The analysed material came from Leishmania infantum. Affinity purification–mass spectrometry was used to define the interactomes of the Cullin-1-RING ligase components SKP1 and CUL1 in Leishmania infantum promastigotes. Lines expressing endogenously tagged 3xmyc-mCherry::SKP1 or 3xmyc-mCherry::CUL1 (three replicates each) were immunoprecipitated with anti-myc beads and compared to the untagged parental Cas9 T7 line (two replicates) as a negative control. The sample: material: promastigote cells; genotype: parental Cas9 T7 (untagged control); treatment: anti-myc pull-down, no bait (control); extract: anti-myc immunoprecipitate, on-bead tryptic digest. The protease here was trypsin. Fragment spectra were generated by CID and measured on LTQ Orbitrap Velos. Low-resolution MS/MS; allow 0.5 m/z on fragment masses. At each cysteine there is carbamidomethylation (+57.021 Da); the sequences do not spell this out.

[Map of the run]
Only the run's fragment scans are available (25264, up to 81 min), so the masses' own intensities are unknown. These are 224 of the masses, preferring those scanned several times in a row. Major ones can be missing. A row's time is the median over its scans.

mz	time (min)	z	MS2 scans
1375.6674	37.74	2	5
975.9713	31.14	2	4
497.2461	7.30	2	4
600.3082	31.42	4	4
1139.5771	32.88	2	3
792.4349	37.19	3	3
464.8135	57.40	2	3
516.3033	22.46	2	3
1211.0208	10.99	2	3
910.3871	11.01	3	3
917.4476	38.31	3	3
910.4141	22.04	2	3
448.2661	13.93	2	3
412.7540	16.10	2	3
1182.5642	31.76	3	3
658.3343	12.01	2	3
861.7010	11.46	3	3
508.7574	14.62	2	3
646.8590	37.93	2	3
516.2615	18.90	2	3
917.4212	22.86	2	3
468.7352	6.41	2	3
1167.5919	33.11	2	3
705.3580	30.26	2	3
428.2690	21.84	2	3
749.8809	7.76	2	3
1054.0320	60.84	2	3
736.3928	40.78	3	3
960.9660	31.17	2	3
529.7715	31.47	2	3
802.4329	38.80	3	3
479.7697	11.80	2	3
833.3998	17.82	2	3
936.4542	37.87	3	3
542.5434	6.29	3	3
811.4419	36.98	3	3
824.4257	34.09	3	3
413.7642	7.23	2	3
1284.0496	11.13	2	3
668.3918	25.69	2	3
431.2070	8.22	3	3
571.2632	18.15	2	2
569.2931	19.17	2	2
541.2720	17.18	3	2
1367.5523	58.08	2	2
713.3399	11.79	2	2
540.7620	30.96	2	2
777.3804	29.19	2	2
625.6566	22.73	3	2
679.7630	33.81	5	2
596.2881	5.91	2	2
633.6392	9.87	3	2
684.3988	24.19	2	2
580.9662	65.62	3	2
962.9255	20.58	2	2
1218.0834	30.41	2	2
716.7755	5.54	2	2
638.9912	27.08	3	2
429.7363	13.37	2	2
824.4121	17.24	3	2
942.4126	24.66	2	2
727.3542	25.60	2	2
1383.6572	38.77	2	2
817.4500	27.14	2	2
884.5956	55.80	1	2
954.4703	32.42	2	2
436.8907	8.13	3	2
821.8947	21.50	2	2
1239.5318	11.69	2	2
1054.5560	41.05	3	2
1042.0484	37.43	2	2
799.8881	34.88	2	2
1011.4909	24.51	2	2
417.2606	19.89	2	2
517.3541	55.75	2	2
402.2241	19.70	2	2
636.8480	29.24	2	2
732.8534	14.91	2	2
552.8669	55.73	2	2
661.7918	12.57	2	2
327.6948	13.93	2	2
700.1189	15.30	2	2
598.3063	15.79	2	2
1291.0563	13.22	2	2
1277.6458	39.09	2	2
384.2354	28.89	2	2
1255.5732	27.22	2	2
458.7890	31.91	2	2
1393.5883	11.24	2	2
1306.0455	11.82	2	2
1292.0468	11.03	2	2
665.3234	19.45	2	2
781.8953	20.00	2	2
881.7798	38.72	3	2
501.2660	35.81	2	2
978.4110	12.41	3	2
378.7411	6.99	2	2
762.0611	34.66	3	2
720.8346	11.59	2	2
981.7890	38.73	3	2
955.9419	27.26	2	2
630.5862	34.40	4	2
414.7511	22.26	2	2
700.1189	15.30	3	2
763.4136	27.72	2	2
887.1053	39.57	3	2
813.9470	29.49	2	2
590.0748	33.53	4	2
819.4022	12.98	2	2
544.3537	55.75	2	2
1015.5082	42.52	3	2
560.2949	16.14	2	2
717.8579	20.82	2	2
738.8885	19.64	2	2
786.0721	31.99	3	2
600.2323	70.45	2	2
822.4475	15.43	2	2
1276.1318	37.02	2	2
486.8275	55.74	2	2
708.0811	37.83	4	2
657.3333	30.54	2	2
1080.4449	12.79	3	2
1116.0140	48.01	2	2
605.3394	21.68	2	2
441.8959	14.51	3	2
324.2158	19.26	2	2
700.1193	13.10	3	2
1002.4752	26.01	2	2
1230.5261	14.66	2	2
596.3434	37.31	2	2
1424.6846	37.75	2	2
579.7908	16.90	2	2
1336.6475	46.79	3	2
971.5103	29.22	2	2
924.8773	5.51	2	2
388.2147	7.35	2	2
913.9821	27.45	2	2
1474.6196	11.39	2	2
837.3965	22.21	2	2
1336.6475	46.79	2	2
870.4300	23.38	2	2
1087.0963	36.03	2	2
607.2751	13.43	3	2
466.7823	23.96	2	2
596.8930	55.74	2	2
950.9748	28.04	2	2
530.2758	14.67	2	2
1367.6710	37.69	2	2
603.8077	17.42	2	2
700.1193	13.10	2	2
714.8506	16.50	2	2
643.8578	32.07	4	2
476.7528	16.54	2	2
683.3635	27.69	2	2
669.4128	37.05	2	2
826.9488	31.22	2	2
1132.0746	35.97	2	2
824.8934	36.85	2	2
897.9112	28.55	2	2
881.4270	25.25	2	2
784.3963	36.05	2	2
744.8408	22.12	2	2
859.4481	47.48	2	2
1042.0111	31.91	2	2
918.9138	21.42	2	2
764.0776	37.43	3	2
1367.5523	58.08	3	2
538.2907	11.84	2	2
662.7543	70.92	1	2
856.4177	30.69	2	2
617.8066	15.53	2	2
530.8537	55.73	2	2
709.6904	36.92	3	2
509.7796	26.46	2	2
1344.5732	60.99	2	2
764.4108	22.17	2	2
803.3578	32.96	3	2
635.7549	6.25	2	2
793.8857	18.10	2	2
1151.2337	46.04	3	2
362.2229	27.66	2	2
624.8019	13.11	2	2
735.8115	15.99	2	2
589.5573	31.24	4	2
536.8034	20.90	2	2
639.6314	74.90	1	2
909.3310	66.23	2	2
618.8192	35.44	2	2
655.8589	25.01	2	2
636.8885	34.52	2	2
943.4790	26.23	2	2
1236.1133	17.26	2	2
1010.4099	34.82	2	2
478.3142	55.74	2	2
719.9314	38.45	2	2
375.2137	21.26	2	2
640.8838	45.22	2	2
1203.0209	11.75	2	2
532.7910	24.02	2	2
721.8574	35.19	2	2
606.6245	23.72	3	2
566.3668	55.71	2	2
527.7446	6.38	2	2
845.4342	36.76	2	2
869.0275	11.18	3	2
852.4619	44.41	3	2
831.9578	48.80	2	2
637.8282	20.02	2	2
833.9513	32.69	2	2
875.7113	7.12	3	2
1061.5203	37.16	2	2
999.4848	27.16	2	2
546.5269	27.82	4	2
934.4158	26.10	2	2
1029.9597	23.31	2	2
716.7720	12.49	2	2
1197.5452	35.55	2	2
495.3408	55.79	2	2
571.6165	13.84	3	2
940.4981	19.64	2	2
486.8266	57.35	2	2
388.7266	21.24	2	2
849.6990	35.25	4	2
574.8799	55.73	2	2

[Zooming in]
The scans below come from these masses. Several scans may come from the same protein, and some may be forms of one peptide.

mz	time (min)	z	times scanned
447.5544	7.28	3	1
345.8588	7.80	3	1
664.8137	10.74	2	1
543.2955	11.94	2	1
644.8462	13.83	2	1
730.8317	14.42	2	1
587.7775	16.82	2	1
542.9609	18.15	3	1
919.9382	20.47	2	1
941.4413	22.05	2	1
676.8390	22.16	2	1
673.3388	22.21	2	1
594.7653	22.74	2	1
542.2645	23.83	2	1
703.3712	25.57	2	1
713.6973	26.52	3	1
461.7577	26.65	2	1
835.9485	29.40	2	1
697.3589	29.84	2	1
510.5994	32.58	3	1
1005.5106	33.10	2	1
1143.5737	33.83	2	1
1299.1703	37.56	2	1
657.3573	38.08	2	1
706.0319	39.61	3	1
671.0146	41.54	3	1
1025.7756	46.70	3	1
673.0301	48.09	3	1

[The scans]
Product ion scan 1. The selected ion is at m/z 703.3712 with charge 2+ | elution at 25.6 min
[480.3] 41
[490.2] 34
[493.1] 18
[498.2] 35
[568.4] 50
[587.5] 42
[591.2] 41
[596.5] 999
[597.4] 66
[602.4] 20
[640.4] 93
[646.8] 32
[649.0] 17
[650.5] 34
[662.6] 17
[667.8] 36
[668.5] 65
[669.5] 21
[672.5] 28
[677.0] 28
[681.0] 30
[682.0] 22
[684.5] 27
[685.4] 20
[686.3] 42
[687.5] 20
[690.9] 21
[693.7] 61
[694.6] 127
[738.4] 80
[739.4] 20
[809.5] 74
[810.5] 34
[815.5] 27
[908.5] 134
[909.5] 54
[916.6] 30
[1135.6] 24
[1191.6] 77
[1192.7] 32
Peptide: ITPSVVAFTDAER
Confidence in the match: firm
Alternative assignments: none found
Source protein: Heat_shock_70-related_protein_1_-_mitochondrial_precursor_-_putative (LINF_280017800, A0A6L0XHS9)
Assigned peaks:
596.5,y11^2
908.5,y8
694.6,p-H2O^2
640.4,a7
738.4,y6
1191.6,y11
809.5,y7
597.4,b6
668.5,b7
909.5,y8 iso1
480.3,b5-H2O
591.2,y5
498.2,b5
490.2,y4
650.5,b7-H2O
810.5,y7 iso1
646.8,y12^2
1192.7,y11 iso1
916.6,b9
815.5,b8
669.5,b7 iso1
739.4,y6 iso1

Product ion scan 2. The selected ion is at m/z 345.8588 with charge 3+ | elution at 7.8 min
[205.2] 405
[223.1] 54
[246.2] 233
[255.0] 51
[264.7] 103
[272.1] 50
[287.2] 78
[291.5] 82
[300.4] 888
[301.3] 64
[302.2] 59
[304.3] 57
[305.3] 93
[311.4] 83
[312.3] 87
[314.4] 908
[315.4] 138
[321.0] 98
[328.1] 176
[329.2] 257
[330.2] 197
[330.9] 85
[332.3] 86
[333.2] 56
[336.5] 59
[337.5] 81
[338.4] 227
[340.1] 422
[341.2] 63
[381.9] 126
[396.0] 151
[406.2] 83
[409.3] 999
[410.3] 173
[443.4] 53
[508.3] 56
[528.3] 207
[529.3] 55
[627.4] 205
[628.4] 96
Peptide: LREEVYAR
Confidence in the match: good
Alternative assignments: none found
Source protein: Dynamin-1-like_protein (LINF_290029700, A0A6L0XJ11)
Assigned peaks:
409.3,y3
314.4,b5^2
340.1,p-H2O^3
205.2,y3^2
246.2,y2
528.3,b4
627.4,b5
410.3,y3 iso1
396.0,b6^2
264.7,b4^2
628.4,b5 iso1
305.3,b5-H2O^2
508.3,y4
529.3,b4 iso1
255.0,y4^2

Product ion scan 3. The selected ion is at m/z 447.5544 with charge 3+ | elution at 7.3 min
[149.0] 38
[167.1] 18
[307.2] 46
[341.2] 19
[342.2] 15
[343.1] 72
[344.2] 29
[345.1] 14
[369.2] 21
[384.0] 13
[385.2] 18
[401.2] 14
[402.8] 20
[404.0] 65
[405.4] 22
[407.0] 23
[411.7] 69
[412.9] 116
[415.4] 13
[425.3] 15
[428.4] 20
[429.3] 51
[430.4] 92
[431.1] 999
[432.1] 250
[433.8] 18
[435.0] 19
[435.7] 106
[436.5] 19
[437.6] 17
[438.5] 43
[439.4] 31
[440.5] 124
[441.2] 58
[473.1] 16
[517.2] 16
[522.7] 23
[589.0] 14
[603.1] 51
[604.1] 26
Peptide: HVVNDDGSLEGAK
Confidence in the match: good
Alternative assignments: none found
Source protein: Acyl-CoA_dehydrogenase_-_putative (LINF_280032300, A0A6L0XKG1)
Assigned peaks:
412.9,b8^2
369.2,b7^2

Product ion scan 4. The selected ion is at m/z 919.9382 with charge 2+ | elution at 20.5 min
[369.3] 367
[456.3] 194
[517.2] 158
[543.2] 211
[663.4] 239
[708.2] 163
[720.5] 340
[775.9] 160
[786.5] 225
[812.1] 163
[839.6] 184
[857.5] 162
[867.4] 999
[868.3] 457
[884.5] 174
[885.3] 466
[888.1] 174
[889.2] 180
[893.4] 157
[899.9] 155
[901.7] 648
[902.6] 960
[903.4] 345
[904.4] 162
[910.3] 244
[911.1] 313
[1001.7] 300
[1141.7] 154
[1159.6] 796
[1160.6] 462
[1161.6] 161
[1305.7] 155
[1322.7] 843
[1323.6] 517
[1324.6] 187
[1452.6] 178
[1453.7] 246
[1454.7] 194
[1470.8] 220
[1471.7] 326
Peptide: AFANIYGTTNGDASSPPR
Confidence in the match: good
Alternative assignments: none found
Source protein: Dynamin-1-like_protein (LINF_290029700, A0A6L0XJ11)
Assigned peaks:
1322.7,y13
1159.6,y12
1323.6,y13 iso1
1160.6,y12 iso1
369.3,y3
720.5,b7-NH3
911.1,p-H2O^2
1001.7,y10
1453.7,b15-NH3
663.4,b6-NH3
786.5,y8
1470.8,b15
543.2,y5
456.3,y4
1454.7,b15-NH3 iso1
1452.6,b15-H2O
884.5,y17^2
517.2,b5
1305.7,y13-NH3
1141.7,y12-H2O

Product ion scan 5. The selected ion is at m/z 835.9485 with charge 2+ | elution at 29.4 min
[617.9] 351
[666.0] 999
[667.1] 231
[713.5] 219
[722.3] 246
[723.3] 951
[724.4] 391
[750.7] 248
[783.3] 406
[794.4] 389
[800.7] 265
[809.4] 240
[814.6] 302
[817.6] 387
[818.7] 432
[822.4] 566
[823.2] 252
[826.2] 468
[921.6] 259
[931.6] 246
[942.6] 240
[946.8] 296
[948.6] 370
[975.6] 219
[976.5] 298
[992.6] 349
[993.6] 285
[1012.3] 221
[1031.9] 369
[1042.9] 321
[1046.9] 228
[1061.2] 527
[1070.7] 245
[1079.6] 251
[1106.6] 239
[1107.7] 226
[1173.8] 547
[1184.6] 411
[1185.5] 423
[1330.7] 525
Peptide: LNLPQIAVVGSQSCGK
Confidence in the match: good
Alternative assignments: none found
Source protein: Dynamin-1-like_protein (LINF_290029700, A0A6L0XJ11)
Assigned peaks:
666.0,y13^2
723.3,y7
822.4,y8
1330.7,y13
724.4,y7 iso1
948.6,b9
992.6,y10
921.6,y9
823.2,y8 iso1
931.6,b9-NH3
713.5,y14-H2O^2

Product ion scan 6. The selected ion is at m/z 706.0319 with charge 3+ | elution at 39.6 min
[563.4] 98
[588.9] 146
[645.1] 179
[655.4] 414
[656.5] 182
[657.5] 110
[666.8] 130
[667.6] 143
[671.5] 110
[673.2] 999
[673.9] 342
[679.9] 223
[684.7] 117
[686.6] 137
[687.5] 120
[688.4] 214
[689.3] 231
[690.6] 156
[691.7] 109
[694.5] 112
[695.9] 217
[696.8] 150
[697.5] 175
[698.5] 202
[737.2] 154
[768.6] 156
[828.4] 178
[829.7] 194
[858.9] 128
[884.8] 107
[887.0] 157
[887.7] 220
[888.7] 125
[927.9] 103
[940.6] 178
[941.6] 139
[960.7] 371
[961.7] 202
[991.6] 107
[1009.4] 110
Peptide: VPFGGWALYNAGDLPVHFR
Confidence in the match: firm
Alternative assignments: none found
Source protein: 1-acyl-sn-glycerol-3-phosphateacyltransferase-like_protein_-_putative (LINF_320025500, A0A6L0XWZ9)
Assigned peaks:
673.2,y18^3
655.4,y5
960.7,y17^2
829.7,b16^2
656.5,y5 iso1
645.1,y11^2
828.4,b8
940.6,y8
887.0,y16^2
768.6,y6
737.2,y13^2
588.9,b11^2
991.6,b9
563.4,y10^2

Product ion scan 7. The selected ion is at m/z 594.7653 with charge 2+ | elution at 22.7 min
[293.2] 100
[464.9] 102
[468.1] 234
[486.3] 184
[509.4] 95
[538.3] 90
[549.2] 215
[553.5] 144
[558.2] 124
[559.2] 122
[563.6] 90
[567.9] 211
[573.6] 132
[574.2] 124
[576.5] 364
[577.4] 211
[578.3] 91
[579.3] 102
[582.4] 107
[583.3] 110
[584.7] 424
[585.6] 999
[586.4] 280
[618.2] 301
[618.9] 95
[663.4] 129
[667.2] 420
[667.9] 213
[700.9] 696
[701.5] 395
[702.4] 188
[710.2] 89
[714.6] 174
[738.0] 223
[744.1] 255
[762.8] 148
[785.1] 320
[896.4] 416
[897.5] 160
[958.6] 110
Peptide: YEGYWLDDK
Confidence in the match: tentative
Alternative assignments: none found
Source protein: MORN_repeat-containing_protein_1 (LINF_300038800, A0A6L0XK33), if the peptide is right
Assigned peaks:
585.6,p-H2O^2
896.4,y7
897.5,y7 iso1
293.2,b2

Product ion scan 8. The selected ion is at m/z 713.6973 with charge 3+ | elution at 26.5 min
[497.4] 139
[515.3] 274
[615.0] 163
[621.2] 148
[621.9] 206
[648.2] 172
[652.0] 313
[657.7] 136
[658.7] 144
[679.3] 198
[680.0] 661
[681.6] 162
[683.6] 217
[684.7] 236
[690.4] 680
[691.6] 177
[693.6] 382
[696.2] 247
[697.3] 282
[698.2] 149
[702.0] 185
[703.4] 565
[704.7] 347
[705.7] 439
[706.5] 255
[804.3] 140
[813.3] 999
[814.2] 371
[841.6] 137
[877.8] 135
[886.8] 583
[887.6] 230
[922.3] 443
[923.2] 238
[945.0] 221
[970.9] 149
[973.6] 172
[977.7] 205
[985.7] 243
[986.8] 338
Peptide: APQAFPTVDGAVVDTEGLHSK
Confidence in the match: tentative
Alternative assignments: none found
Source protein: Phosphatidylethanolamine-binding_protein_-_putative (LINF_320023400, A0A6L0XXL4), if the peptide is right
Assigned peaks:
813.3,y16^2
690.4,y20^3
886.8,y8 or y17^2
922.3,y18^2
515.3,b5
985.7,y9
497.4,b5-H2O

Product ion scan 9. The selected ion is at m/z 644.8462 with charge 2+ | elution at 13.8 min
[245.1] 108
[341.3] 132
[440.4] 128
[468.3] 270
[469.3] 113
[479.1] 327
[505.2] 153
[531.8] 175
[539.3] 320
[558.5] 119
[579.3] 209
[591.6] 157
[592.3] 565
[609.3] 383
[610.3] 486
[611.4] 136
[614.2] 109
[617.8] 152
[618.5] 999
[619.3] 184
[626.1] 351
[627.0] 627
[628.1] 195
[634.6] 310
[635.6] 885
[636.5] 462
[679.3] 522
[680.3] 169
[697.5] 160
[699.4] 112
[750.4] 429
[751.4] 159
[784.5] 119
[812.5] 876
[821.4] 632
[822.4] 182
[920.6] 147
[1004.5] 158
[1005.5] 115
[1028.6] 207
Peptide: ILAAVAASSQDSR
Confidence in the match: firm
Alternative assignments: none found
Source protein: Glycosomal_membrane_protein_-_putative (LINF_280029400, A0A6L0XT25)
Assigned peaks:
635.6,p-H2O^2
821.4,y8
592.3,y5
679.3,y6
610.3,b7
750.4,y7
539.3,b6
468.3,b5
822.4,y8 iso1
531.8,y11^2
680.3,y6 iso1
697.5,b8
751.4,y7 iso1
505.2,y4
920.6,y9
611.4,b7 iso1
341.3,a4
440.4,a5
784.5,b9
469.3,b5 iso1
245.1,y2-NH3

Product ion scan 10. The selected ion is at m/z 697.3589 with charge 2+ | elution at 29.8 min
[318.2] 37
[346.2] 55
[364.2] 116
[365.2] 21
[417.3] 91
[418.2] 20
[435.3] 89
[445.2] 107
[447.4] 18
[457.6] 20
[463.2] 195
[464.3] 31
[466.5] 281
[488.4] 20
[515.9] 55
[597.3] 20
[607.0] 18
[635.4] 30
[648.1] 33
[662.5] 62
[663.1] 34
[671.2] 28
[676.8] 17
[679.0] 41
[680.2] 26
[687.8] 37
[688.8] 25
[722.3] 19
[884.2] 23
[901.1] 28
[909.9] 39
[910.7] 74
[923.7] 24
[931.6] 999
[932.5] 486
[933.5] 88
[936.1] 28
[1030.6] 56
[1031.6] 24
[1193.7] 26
Peptide: EAYVPQAFEALR
Confidence in the match: firm
Alternative assignments: none found
Source protein: Putative ribosomal protein L10 (LiL10, Q9N9V3)
Assigned peaks:
931.6,y8
932.5,y8 iso1
466.5,y8^2
463.2,b4
364.2,b3
445.2,b4-H2O
435.3,a4
1030.6,y9
346.2,b3-H2O
515.9,y9^2
464.3,b4 iso1
635.4,y5
1193.7,y10
1031.6,y9 iso1
365.2,b3 iso1
597.3,y10^2
488.4,y4

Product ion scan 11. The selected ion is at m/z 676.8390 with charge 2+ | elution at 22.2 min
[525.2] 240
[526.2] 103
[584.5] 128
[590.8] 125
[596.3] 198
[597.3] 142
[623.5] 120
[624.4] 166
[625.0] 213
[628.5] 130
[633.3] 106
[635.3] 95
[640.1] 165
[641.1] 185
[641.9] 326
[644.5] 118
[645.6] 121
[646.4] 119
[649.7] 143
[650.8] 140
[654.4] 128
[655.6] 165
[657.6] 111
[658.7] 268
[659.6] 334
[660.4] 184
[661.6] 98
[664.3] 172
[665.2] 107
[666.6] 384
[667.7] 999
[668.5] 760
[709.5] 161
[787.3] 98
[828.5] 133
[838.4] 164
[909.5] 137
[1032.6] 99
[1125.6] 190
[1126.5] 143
Peptide: LNTDAELAGFSSK
Confidence in the match: firm
Alternative assignments: none found
Source protein: Elongation_factor_Tu_-_mitochondrial_-_putative (LINF_180012600, A0A6L0XAT3)
Assigned peaks:
667.7,p-H2O^2
525.2,y5
596.3,y6
1125.6,y11
838.4,y8
709.5,y7
1126.5,y11 iso1
909.5,y9
828.5,b8
526.2,y5 iso1
1032.6,b10

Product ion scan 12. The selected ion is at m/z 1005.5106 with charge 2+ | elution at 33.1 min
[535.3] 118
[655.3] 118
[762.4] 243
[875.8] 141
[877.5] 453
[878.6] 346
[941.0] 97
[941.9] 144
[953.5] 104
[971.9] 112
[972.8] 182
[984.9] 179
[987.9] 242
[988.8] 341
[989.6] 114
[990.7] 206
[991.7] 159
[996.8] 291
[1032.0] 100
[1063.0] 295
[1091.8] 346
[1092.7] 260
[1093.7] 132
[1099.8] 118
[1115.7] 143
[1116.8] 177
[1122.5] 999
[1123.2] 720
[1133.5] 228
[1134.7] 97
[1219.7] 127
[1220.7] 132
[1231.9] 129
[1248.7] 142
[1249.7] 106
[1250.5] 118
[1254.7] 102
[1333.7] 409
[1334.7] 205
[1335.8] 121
Peptide: LFSDTLNQTIDGGITDATK
Confidence in the match: good
Alternative assignments: none found
Source protein: Dynamin-1-like_protein (LINF_290029700, A0A6L0XJ11)
Assigned peaks:
877.5,y9
1333.7,y13
1091.8,y11
996.8,p-H2O^2
1092.7,y11 iso1
762.4,y8
1133.5,b10
990.7,y10
1334.7,y13 iso1
991.7,y10 iso1
1115.7,b10-H2O
1248.7,b11
875.8,y17^2
1219.7,y12
535.3,y5
1249.7,b11 iso1
1134.7,b10 iso1

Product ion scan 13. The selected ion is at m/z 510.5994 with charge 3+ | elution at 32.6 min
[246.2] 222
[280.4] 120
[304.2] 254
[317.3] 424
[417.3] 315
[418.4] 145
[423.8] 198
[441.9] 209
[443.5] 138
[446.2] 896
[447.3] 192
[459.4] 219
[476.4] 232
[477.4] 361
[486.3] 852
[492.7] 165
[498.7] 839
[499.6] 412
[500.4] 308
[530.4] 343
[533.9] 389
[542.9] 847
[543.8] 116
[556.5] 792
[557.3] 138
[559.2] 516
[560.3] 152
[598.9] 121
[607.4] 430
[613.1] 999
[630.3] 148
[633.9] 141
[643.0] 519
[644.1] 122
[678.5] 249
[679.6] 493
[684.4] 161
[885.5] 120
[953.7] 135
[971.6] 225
Peptide: ELEQIASEALEAAR
Confidence in the match: firm
Alternative assignments: none found
Source protein: Putative ribosomal protein L10 (LiL10, Q9N9V3)
Assigned peaks:
446.2,y4
486.3,b9^2
542.9,b10^2
643.0,b12^2
559.2,y5
607.4,b11^2
317.3,y3
533.9,b10-H2O^2
477.4,b9-H2O^2
678.5,b13^2
971.6,b9
246.2,y2
459.4,y9^2
441.9,b8-H2O^2
423.8,y8^2
447.3,y4 iso1
684.4,b6
560.3,y5 iso1
630.3,y6
633.9,b12-H2O^2
280.4,y5^2

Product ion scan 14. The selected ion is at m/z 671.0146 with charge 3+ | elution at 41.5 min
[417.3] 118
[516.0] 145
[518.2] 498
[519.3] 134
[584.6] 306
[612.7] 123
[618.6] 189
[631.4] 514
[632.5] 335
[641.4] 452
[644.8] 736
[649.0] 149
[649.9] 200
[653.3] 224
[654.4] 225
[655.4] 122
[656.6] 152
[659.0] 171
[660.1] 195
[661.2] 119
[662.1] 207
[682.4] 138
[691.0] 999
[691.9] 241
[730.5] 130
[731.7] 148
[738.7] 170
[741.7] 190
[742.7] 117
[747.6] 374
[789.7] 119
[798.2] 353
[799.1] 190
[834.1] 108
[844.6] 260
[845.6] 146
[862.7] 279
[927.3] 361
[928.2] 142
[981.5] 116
Peptide: SAEELSQHVWNVITELR
Confidence in the match: firm
Alternative assignments: none found
Source protein: 1-acyl-sn-glycerol-3-phosphateacyltransferase-like_protein_-_putative (LINF_320025500, A0A6L0XWZ9)
Assigned peaks:
691.0,b12^2
631.4,y5
518.2,y4
641.4,b11^2
747.6,b13^2
927.3,y15^2
798.2,y13^2 or b14^2
584.6,b10^2
862.7,y14^2 or b15^2
844.6,y7
741.7,y12^2
618.6,y15^3
845.6,y7 iso1
516.0,y8^2
519.3,y4 iso1
730.5,y6
417.3,y3 or b4
981.5,b9

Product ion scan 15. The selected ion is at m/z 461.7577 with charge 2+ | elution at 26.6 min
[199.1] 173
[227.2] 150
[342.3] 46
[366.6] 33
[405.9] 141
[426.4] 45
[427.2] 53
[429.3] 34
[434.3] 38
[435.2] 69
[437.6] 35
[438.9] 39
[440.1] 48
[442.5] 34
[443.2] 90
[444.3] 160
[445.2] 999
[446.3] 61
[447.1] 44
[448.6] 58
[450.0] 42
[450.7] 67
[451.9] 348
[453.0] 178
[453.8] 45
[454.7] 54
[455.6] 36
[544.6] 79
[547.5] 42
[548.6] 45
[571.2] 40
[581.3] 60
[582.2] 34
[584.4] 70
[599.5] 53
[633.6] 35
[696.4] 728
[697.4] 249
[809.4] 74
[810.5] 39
Peptide: ILDMFVGK
Confidence in the match: firm
Alternative assignments: none found
Source protein: Fatty-acid_desaturase_-_putative (LINF_240028700, A0A6L0XFN7)
Assigned peaks:
696.4,y6
697.4,y6 iso1
199.1,a2
227.2,b2
809.4,y7
581.3,y5
342.3,b3
810.5,y7 iso1

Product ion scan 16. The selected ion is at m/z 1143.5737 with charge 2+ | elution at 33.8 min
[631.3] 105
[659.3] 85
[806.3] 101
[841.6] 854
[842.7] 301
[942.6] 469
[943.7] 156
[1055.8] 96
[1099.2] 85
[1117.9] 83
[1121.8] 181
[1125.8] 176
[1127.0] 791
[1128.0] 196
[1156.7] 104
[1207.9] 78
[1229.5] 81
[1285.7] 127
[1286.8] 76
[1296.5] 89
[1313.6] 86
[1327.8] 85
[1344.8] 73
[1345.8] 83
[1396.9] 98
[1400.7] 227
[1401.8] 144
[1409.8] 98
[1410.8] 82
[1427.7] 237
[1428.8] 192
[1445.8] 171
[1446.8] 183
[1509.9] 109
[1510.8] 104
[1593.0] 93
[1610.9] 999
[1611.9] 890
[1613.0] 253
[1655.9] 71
Peptide: FDENGLPIDETLTPEQVIQK
Confidence in the match: good
Alternative assignments: none found
Source protein: Hypothetical_protein_-_conserved (LINF_330041700, A0A6L0XNH3)
Assigned peaks:
1610.9,y14
1611.9,y14 iso1
841.6,y7
942.6,y8
842.7,y7 iso1
1427.7,b13-H2O
1400.7,y12
1446.8,b13 iso1
1445.8,b13
943.7,y8 iso1
1401.8,y12 iso1
1285.7,y11
1156.7,y10
806.3,y14^2
1055.8,y9
1593.0,y14-H2O
659.3,b6-NH3
1286.8,y11 iso1
1344.8,b12

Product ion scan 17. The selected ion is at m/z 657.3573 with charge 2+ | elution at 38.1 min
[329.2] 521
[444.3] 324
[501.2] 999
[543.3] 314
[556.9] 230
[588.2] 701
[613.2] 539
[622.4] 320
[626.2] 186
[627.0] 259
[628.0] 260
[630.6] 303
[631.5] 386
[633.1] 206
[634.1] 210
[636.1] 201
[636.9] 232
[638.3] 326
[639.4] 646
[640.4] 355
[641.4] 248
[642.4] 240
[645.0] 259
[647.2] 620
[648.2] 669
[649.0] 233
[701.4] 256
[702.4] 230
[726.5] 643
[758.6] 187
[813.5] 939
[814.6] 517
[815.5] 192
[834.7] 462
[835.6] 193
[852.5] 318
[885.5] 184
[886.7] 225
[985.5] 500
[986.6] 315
Peptide: DIVTALLSGDPGR
Confidence in the match: firm
Alternative assignments: none found
Source protein: non-specific serine/threonine protein kinase (LINF_360021400, A0A6L0XTB2)
Assigned peaks:
501.2,y5
813.5,b8
588.2,y6
648.2,p-H2O^2
726.5,b7
329.2,y3
985.5,b10
444.3,y4
852.5,b9-H2O
986.6,y10
543.3,y11^2
701.4,y7
885.5,y9

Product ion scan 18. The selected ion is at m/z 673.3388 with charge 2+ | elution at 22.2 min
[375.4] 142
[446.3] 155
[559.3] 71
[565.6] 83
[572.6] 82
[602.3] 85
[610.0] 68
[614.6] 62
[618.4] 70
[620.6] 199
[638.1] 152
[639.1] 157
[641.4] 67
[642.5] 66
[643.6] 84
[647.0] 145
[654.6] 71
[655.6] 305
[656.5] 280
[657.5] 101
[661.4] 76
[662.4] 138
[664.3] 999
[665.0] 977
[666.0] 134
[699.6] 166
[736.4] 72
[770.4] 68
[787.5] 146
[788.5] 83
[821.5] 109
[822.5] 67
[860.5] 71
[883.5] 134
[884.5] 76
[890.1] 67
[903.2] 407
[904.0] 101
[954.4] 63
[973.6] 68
Peptide: QDSDLNNLASIR
Confidence in the match: good
Alternative assignments: none found
Source protein: Clathrin heavy chain (LINF_360022600, A0A6L0XRJ2)
Assigned peaks:
664.3,p-H2O^2
446.3,y4 or b4
787.5,b7 or y7
375.4,y3
883.5,b8-NH3
884.5,b8-NH3 iso1
954.4,b9-NH3

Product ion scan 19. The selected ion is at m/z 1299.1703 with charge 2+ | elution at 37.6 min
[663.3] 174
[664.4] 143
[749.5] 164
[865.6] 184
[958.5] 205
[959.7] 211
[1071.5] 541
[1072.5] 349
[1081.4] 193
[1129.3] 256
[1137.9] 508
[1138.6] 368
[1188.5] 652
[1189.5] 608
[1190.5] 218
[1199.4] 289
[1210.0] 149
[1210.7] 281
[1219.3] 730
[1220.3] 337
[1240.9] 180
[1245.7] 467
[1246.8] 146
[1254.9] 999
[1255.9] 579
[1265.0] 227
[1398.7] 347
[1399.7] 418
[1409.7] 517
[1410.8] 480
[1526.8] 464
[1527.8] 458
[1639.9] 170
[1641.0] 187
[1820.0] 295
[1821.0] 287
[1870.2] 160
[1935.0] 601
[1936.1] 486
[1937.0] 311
Peptide: IEQELDTEIKPIPAEIDPELYAA
Confidence in the match: firm
Alternative assignments: none found
Source protein: Probable eukaryotic initiation factor 4A (LINF_350008800, A0A6L0XPS4)
Assigned peaks:
1254.9,b22^2
1219.3,b21^2
1188.5,y11
1189.5,y11 iso1
1935.0,b17
1071.5,b9
1409.7,b12
1936.1,b17 iso1
1410.8,b12 iso1
1526.8,y14
1527.8,y14 iso1
1072.5,b9 iso1
1398.7,y13
1820.0,b16
1199.4,b10
1821.0,b16 iso1
958.5,b8
1641.0,y15 iso1
663.3,y6
1639.9,y15

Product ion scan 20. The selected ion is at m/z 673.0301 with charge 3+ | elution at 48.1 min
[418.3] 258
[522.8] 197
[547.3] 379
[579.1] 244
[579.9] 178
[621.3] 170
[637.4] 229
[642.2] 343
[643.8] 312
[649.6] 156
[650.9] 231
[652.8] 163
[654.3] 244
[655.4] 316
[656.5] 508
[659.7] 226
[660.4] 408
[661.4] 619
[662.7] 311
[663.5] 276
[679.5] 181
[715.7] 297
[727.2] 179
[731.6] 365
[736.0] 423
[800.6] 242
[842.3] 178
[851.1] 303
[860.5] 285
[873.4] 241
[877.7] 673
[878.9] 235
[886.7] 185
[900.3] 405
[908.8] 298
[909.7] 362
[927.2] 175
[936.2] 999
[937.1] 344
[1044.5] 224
Peptide: SLATEAEVTAALEAIETAVK
Confidence in the match: good
Alternative assignments: none found
Source protein: serine C-palmitoyltransferase (LINJ_34_3530, A4IAE1)
Assigned peaks:
936.2,b19^2
736.0,b15^2
660.4,y6
547.3,y5
731.6,y7
643.8,b13^2
851.1,b17^2
860.5,y8
418.3,y4
800.6,b16^2
873.4,y17^2
1044.5,b11 or y10
522.8,y10^2 or b11^2
886.7,b18^2
679.5,b14^2
927.2,b19-H2O^2
649.6,y13-H2O^2

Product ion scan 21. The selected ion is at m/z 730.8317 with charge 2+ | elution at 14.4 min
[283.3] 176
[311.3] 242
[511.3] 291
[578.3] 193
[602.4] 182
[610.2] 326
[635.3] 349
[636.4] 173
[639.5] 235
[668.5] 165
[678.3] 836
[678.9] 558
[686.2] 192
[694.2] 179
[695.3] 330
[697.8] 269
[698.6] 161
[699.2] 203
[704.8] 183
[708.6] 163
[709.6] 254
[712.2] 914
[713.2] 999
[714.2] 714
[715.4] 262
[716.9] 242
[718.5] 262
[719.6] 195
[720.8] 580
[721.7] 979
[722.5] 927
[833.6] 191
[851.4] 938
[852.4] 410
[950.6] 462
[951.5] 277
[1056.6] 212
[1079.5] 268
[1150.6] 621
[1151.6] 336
Peptide: YFAEVESGSDTQK
Confidence in the match: firm
Alternative assignments: none found
Source protein: 14-3-3_protein_2_-_putative (LINF_110008400, A0A6L0WU68)
Assigned peaks:
721.7,p-H2O^2
851.4,y8
1150.6,y11
950.6,y9
852.4,y8 iso1
635.3,y6
1151.6,y11 iso1
511.3,b4
951.5,y9 iso1
1079.5,y10
311.3,b2
578.3,y5
283.3,a2
636.4,y6 iso1

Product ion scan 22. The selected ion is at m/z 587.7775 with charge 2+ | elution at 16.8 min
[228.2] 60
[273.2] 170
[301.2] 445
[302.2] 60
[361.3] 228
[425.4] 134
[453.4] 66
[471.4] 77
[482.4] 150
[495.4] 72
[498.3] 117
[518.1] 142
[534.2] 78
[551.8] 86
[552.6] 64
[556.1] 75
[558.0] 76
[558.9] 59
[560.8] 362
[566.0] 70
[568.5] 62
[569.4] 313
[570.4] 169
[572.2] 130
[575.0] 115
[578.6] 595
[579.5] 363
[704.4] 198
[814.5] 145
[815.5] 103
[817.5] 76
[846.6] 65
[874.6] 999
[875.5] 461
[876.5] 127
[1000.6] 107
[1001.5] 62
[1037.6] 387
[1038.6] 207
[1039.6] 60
Peptide: HYGIDLDADR
Confidence in the match: firm
Alternative assignments: none found
Source protein: 40S ribosomal protein S8 (LINF_240026900, A0A6L0XF63)
Assigned peaks:
874.6,y8
578.6,p-H2O^2
875.5,y8 iso1
301.2,b2
1037.6,y9
361.3,y3
1038.6,y9 iso1
704.4,y6
273.2,a2 or y2-NH3
814.5,b7
1000.6,b9
471.4,b4
817.5,y7
453.4,b4-H2O
568.5,b5-H2O
1001.5,b9 iso1

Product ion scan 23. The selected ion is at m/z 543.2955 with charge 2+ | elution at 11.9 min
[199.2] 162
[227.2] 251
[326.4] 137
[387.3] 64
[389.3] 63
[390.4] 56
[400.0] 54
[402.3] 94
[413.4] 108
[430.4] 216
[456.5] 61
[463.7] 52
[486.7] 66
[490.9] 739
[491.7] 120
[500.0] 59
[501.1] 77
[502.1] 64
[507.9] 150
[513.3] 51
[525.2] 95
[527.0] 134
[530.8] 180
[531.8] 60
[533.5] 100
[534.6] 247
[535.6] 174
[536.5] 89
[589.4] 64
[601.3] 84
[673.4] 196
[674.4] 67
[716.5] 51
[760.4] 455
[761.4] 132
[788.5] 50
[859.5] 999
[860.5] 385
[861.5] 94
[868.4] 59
Peptide: IIVSPDQDAK
Confidence in the match: good
Alternative assignments: none found
Source protein: REH2 DRSM domain-containing protein (LINJ_29_1760, A4I4M6)
Assigned peaks:
859.5,y8
760.4,y7
860.5,y8 iso1
227.2,b2
534.6,p-H2O^2
430.4,y8^2
673.4,y6
199.2,a2
326.4,b3
761.4,y7 iso1
413.4,b4
674.4,y6 iso1
868.4,b8

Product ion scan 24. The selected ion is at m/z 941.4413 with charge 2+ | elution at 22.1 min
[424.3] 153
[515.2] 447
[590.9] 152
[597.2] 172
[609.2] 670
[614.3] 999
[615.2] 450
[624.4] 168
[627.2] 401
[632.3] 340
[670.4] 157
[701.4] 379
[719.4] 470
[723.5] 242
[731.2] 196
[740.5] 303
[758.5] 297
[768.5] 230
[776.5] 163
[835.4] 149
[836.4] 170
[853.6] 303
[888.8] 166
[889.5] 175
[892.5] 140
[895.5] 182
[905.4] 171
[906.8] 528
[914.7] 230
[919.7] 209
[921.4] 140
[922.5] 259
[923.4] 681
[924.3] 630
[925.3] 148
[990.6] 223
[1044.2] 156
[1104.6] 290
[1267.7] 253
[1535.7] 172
Peptide: LEDQEYNADEIQSISK
Confidence in the match: good
Alternative assignments: none found
Source protein: Dynein_light_chain_-_putative (LINF_350034400, A0A6L0XQN6)
Assigned peaks:
1104.6,y10
1267.7,y11
990.6,y9
919.7,y8
597.2,b5-H2O
1535.7,b13
892.5,b7

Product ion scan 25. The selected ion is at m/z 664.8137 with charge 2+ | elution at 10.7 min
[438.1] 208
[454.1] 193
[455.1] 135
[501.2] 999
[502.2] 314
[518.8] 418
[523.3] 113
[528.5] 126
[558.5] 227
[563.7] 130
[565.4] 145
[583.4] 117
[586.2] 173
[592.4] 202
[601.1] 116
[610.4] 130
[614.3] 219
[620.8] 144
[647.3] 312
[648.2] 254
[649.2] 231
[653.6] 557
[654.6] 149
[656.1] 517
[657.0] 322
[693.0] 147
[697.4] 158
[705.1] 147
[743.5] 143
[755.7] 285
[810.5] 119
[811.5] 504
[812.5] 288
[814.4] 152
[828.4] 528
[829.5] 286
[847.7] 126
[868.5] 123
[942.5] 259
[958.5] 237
Peptide: GGNASGAAEIPDNR
Confidence in the match: good
Alternative assignments: none found
Source protein: Protein_of_uncharacterized_function_(DUF1014)_-_p utative (LINF_130010100, A0A6L0WMZ7)
Assigned peaks:
501.2,y4
828.4,b10
656.1,p-H2O^2
502.2,y4 iso1
829.5,b10 iso1
942.5,y9
614.3,y5
586.2,b8
697.4,b9-H2O
814.4,y7
743.5,y6

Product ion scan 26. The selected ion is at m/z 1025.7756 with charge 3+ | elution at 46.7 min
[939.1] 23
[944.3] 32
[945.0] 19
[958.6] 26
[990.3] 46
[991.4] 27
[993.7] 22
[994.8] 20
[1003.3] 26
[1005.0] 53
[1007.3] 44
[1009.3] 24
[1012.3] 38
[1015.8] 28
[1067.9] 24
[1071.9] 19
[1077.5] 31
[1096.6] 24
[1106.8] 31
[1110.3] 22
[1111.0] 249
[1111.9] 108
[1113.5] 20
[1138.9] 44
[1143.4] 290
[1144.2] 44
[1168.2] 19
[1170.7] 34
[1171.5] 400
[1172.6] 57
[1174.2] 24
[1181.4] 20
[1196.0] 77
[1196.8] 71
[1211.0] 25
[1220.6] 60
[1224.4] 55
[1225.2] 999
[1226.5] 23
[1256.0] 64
Peptide: no reliable match

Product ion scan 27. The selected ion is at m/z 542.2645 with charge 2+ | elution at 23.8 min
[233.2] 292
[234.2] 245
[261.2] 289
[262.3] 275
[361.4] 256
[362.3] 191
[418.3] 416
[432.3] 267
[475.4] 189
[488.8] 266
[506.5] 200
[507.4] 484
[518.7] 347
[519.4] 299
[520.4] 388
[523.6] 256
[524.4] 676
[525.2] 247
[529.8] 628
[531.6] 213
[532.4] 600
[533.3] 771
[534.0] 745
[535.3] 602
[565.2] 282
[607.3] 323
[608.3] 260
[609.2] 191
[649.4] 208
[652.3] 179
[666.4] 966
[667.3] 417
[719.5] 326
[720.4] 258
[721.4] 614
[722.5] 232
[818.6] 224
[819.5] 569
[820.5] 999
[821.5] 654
Peptide: GFNVFSDAAR
Confidence in the match: tentative
Alternative assignments: none found
Source protein: Leishmanolysin (GP63-3, A4HUG0), if the peptide is right
Assigned peaks:
666.4,y6
533.3,p-H2O^2
667.3,y6 iso1
418.3,b4
519.4,y5
565.2,b5
432.3,y4
652.3,b6

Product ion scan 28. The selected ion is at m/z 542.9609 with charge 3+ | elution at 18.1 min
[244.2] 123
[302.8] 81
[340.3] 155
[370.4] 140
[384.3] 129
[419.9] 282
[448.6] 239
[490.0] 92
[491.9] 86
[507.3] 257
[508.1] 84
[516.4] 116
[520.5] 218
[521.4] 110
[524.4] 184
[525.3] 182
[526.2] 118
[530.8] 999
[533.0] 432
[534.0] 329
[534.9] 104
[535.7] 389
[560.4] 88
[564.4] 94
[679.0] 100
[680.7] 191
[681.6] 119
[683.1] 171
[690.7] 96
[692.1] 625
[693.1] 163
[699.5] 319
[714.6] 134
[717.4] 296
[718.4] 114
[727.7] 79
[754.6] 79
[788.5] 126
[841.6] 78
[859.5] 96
Peptide: HQLQPYAGSTSIVPK selected as M+1
Confidence in the match: firm
Alternative assignments: none found
Source protein: Hypothetical_protein_-_conserved (LINF_330041700, A0A6L0XNH3)
Assigned peaks:
692.1,b13^2
419.9,b7^2
507.3,b4
448.6,b8^2
683.1,b13-H2O^2
384.3,b6^2
788.5,y8
244.2,y2
859.5,y9
560.4,y11^2
491.9,b9^2
508.1,b4 iso1
302.8,b5^2
841.6,y9-H2O

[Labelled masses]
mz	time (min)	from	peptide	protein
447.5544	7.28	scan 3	HVVNDDGSLEGAK	Acyl-CoA_dehydrogenase_-_putative (A0A6L0XKG1)
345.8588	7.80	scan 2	LREEVYAR	Dynamin-1-like_protein (A0A6L0XJ11)
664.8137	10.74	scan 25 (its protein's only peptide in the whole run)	GGNASGAAEIPDNR	Protein_of_uncharacterized_function_(DUF1014)_-_p utative (A0A6L0WMZ7) (rests on one peptide)
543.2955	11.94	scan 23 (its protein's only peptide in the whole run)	IIVSPDQDAK	REH2 DRSM domain-containing protein (A4I4M6) (rests on one peptide)
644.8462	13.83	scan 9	ILAAVAASSQDSR	Glycosomal_membrane_protein_-_putative (A0A6L0XT25)
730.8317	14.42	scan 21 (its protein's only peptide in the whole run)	YFAEVESGSDTQK	14-3-3_protein_2_-_putative (A0A6L0WU68) (rests on one peptide)
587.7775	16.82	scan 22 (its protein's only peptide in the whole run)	HYGIDLDADR	40S ribosomal protein S8 (A0A6L0XF63) (rests on one peptide)
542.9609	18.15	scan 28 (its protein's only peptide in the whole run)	HQLQPYAGSTSIVPK selected as M+1	Hypothetical_protein_-_conserved (A0A6L0XNH3) (rests on one peptide)
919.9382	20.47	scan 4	AFANIYGTTNGDASSPPR	Dynamin-1-like_protein (A0A6L0XJ11)
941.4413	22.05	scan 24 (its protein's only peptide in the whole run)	LEDQEYNADEIQSISK	Dynein_light_chain_-_putative (A0A6L0XQN6) (rests on one peptide)
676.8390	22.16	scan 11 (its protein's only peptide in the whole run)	LNTDAELAGFSSK	Elongation_factor_Tu_-_mitochondrial_-_putative (A0A6L0XAT3) (rests on one peptide)
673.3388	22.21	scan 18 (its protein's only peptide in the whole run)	QDSDLNNLASIR	Clathrin heavy chain (A0A6L0XRJ2) (rests on one peptide)
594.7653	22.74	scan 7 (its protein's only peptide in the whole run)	YEGYWLDDK (uncertain)	MORN_repeat-containing_protein_1 (A0A6L0XK33), if the peptide is right (rests on one peptide)
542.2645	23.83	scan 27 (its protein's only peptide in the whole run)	GFNVFSDAAR (only a guess)	GP63-3, if the peptide is right (rests on one peptide)
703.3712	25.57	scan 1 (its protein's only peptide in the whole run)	ITPSVVAFTDAER	Heat_shock_70-related_protein_1_-_mitochondrial_precursor_-_putative (A0A6L0XHS9) (rests on one peptide)
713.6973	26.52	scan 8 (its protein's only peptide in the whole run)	APQAFPTVDGAVVDTEGLHSK (uncertain)	Phosphatidylethanolamine-binding_protein_-_putative (A0A6L0XXL4), if the peptide is right (rests on one peptide)
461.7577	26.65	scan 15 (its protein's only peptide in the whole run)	ILDMFVGK	Fatty-acid_desaturase_-_putative (A0A6L0XFN7) (rests on one peptide)
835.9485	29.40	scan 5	LNLPQIAVVGSQSCGK	Dynamin-1-like_protein (A0A6L0XJ11)
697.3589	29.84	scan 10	EAYVPQAFEALR	LiL10
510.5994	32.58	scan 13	ELEQIASEALEAAR	LiL10
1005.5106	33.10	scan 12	LFSDTLNQTIDGGITDATK	Dynamin-1-like_protein (A0A6L0XJ11)
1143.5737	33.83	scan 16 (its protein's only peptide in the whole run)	FDENGLPIDETLTPEQVIQK	Hypothetical_protein_-_conserved (A0A6L0XNH3) (rests on one peptide)
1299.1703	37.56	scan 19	IEQELDTEIKPIPAEIDPELYAA	Probable eukaryotic initiation factor 4A (A0A6L0XPS4)
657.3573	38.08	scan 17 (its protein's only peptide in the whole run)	DIVTALLSGDPGR	non-specific serine/threonine protein kinase (A0A6L0XTB2) (rests on one peptide)
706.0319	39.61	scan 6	VPFGGWALYNAGDLPVHFR	1-acyl-sn-glycerol-3-phosphateacyltransferase-like_protein_-_putative (A0A6L0XWZ9)
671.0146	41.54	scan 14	SAEELSQHVWNVITELR	1-acyl-sn-glycerol-3-phosphateacyltransferase-like_protein_-_putative (A0A6L0XWZ9)
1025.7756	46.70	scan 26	no label	-
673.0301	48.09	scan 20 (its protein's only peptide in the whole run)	SLATEAEVTAALEAIETAVK	serine C-palmitoyltransferase (A4IAE1) (rests on one peptide)

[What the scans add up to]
- Scans 2, 4, 5 and 12: 4 peptides of Dynamin-1-like_protein (LINF_290029700, A0A6L0XJ11). These scans cover residues 24-39, 332-350, 496-513 and 631-638 of its 700 residues.
- Scans 6 and 14: 2 peptides of 1-acyl-sn-glycerol-3-phosphateacyltransferase-like_protein_-_putative (LINF_320025500, A0A6L0XWZ9). These scans cover residues 124-142 and 245-261 of its 277 residues.
- Scans 10 and 13: 2 peptides of Putative ribosomal protein L10 (LiL10, Q9N9V3). These scans cover residues 56-69 and 142-153 of its 213 residues.
- Scans 16 and 28: 2 peptides of Hypothetical_protein_-_conserved (LINF_330041700, A0A6L0XNH3). These scans cover residues 129-163 of its 489 residues.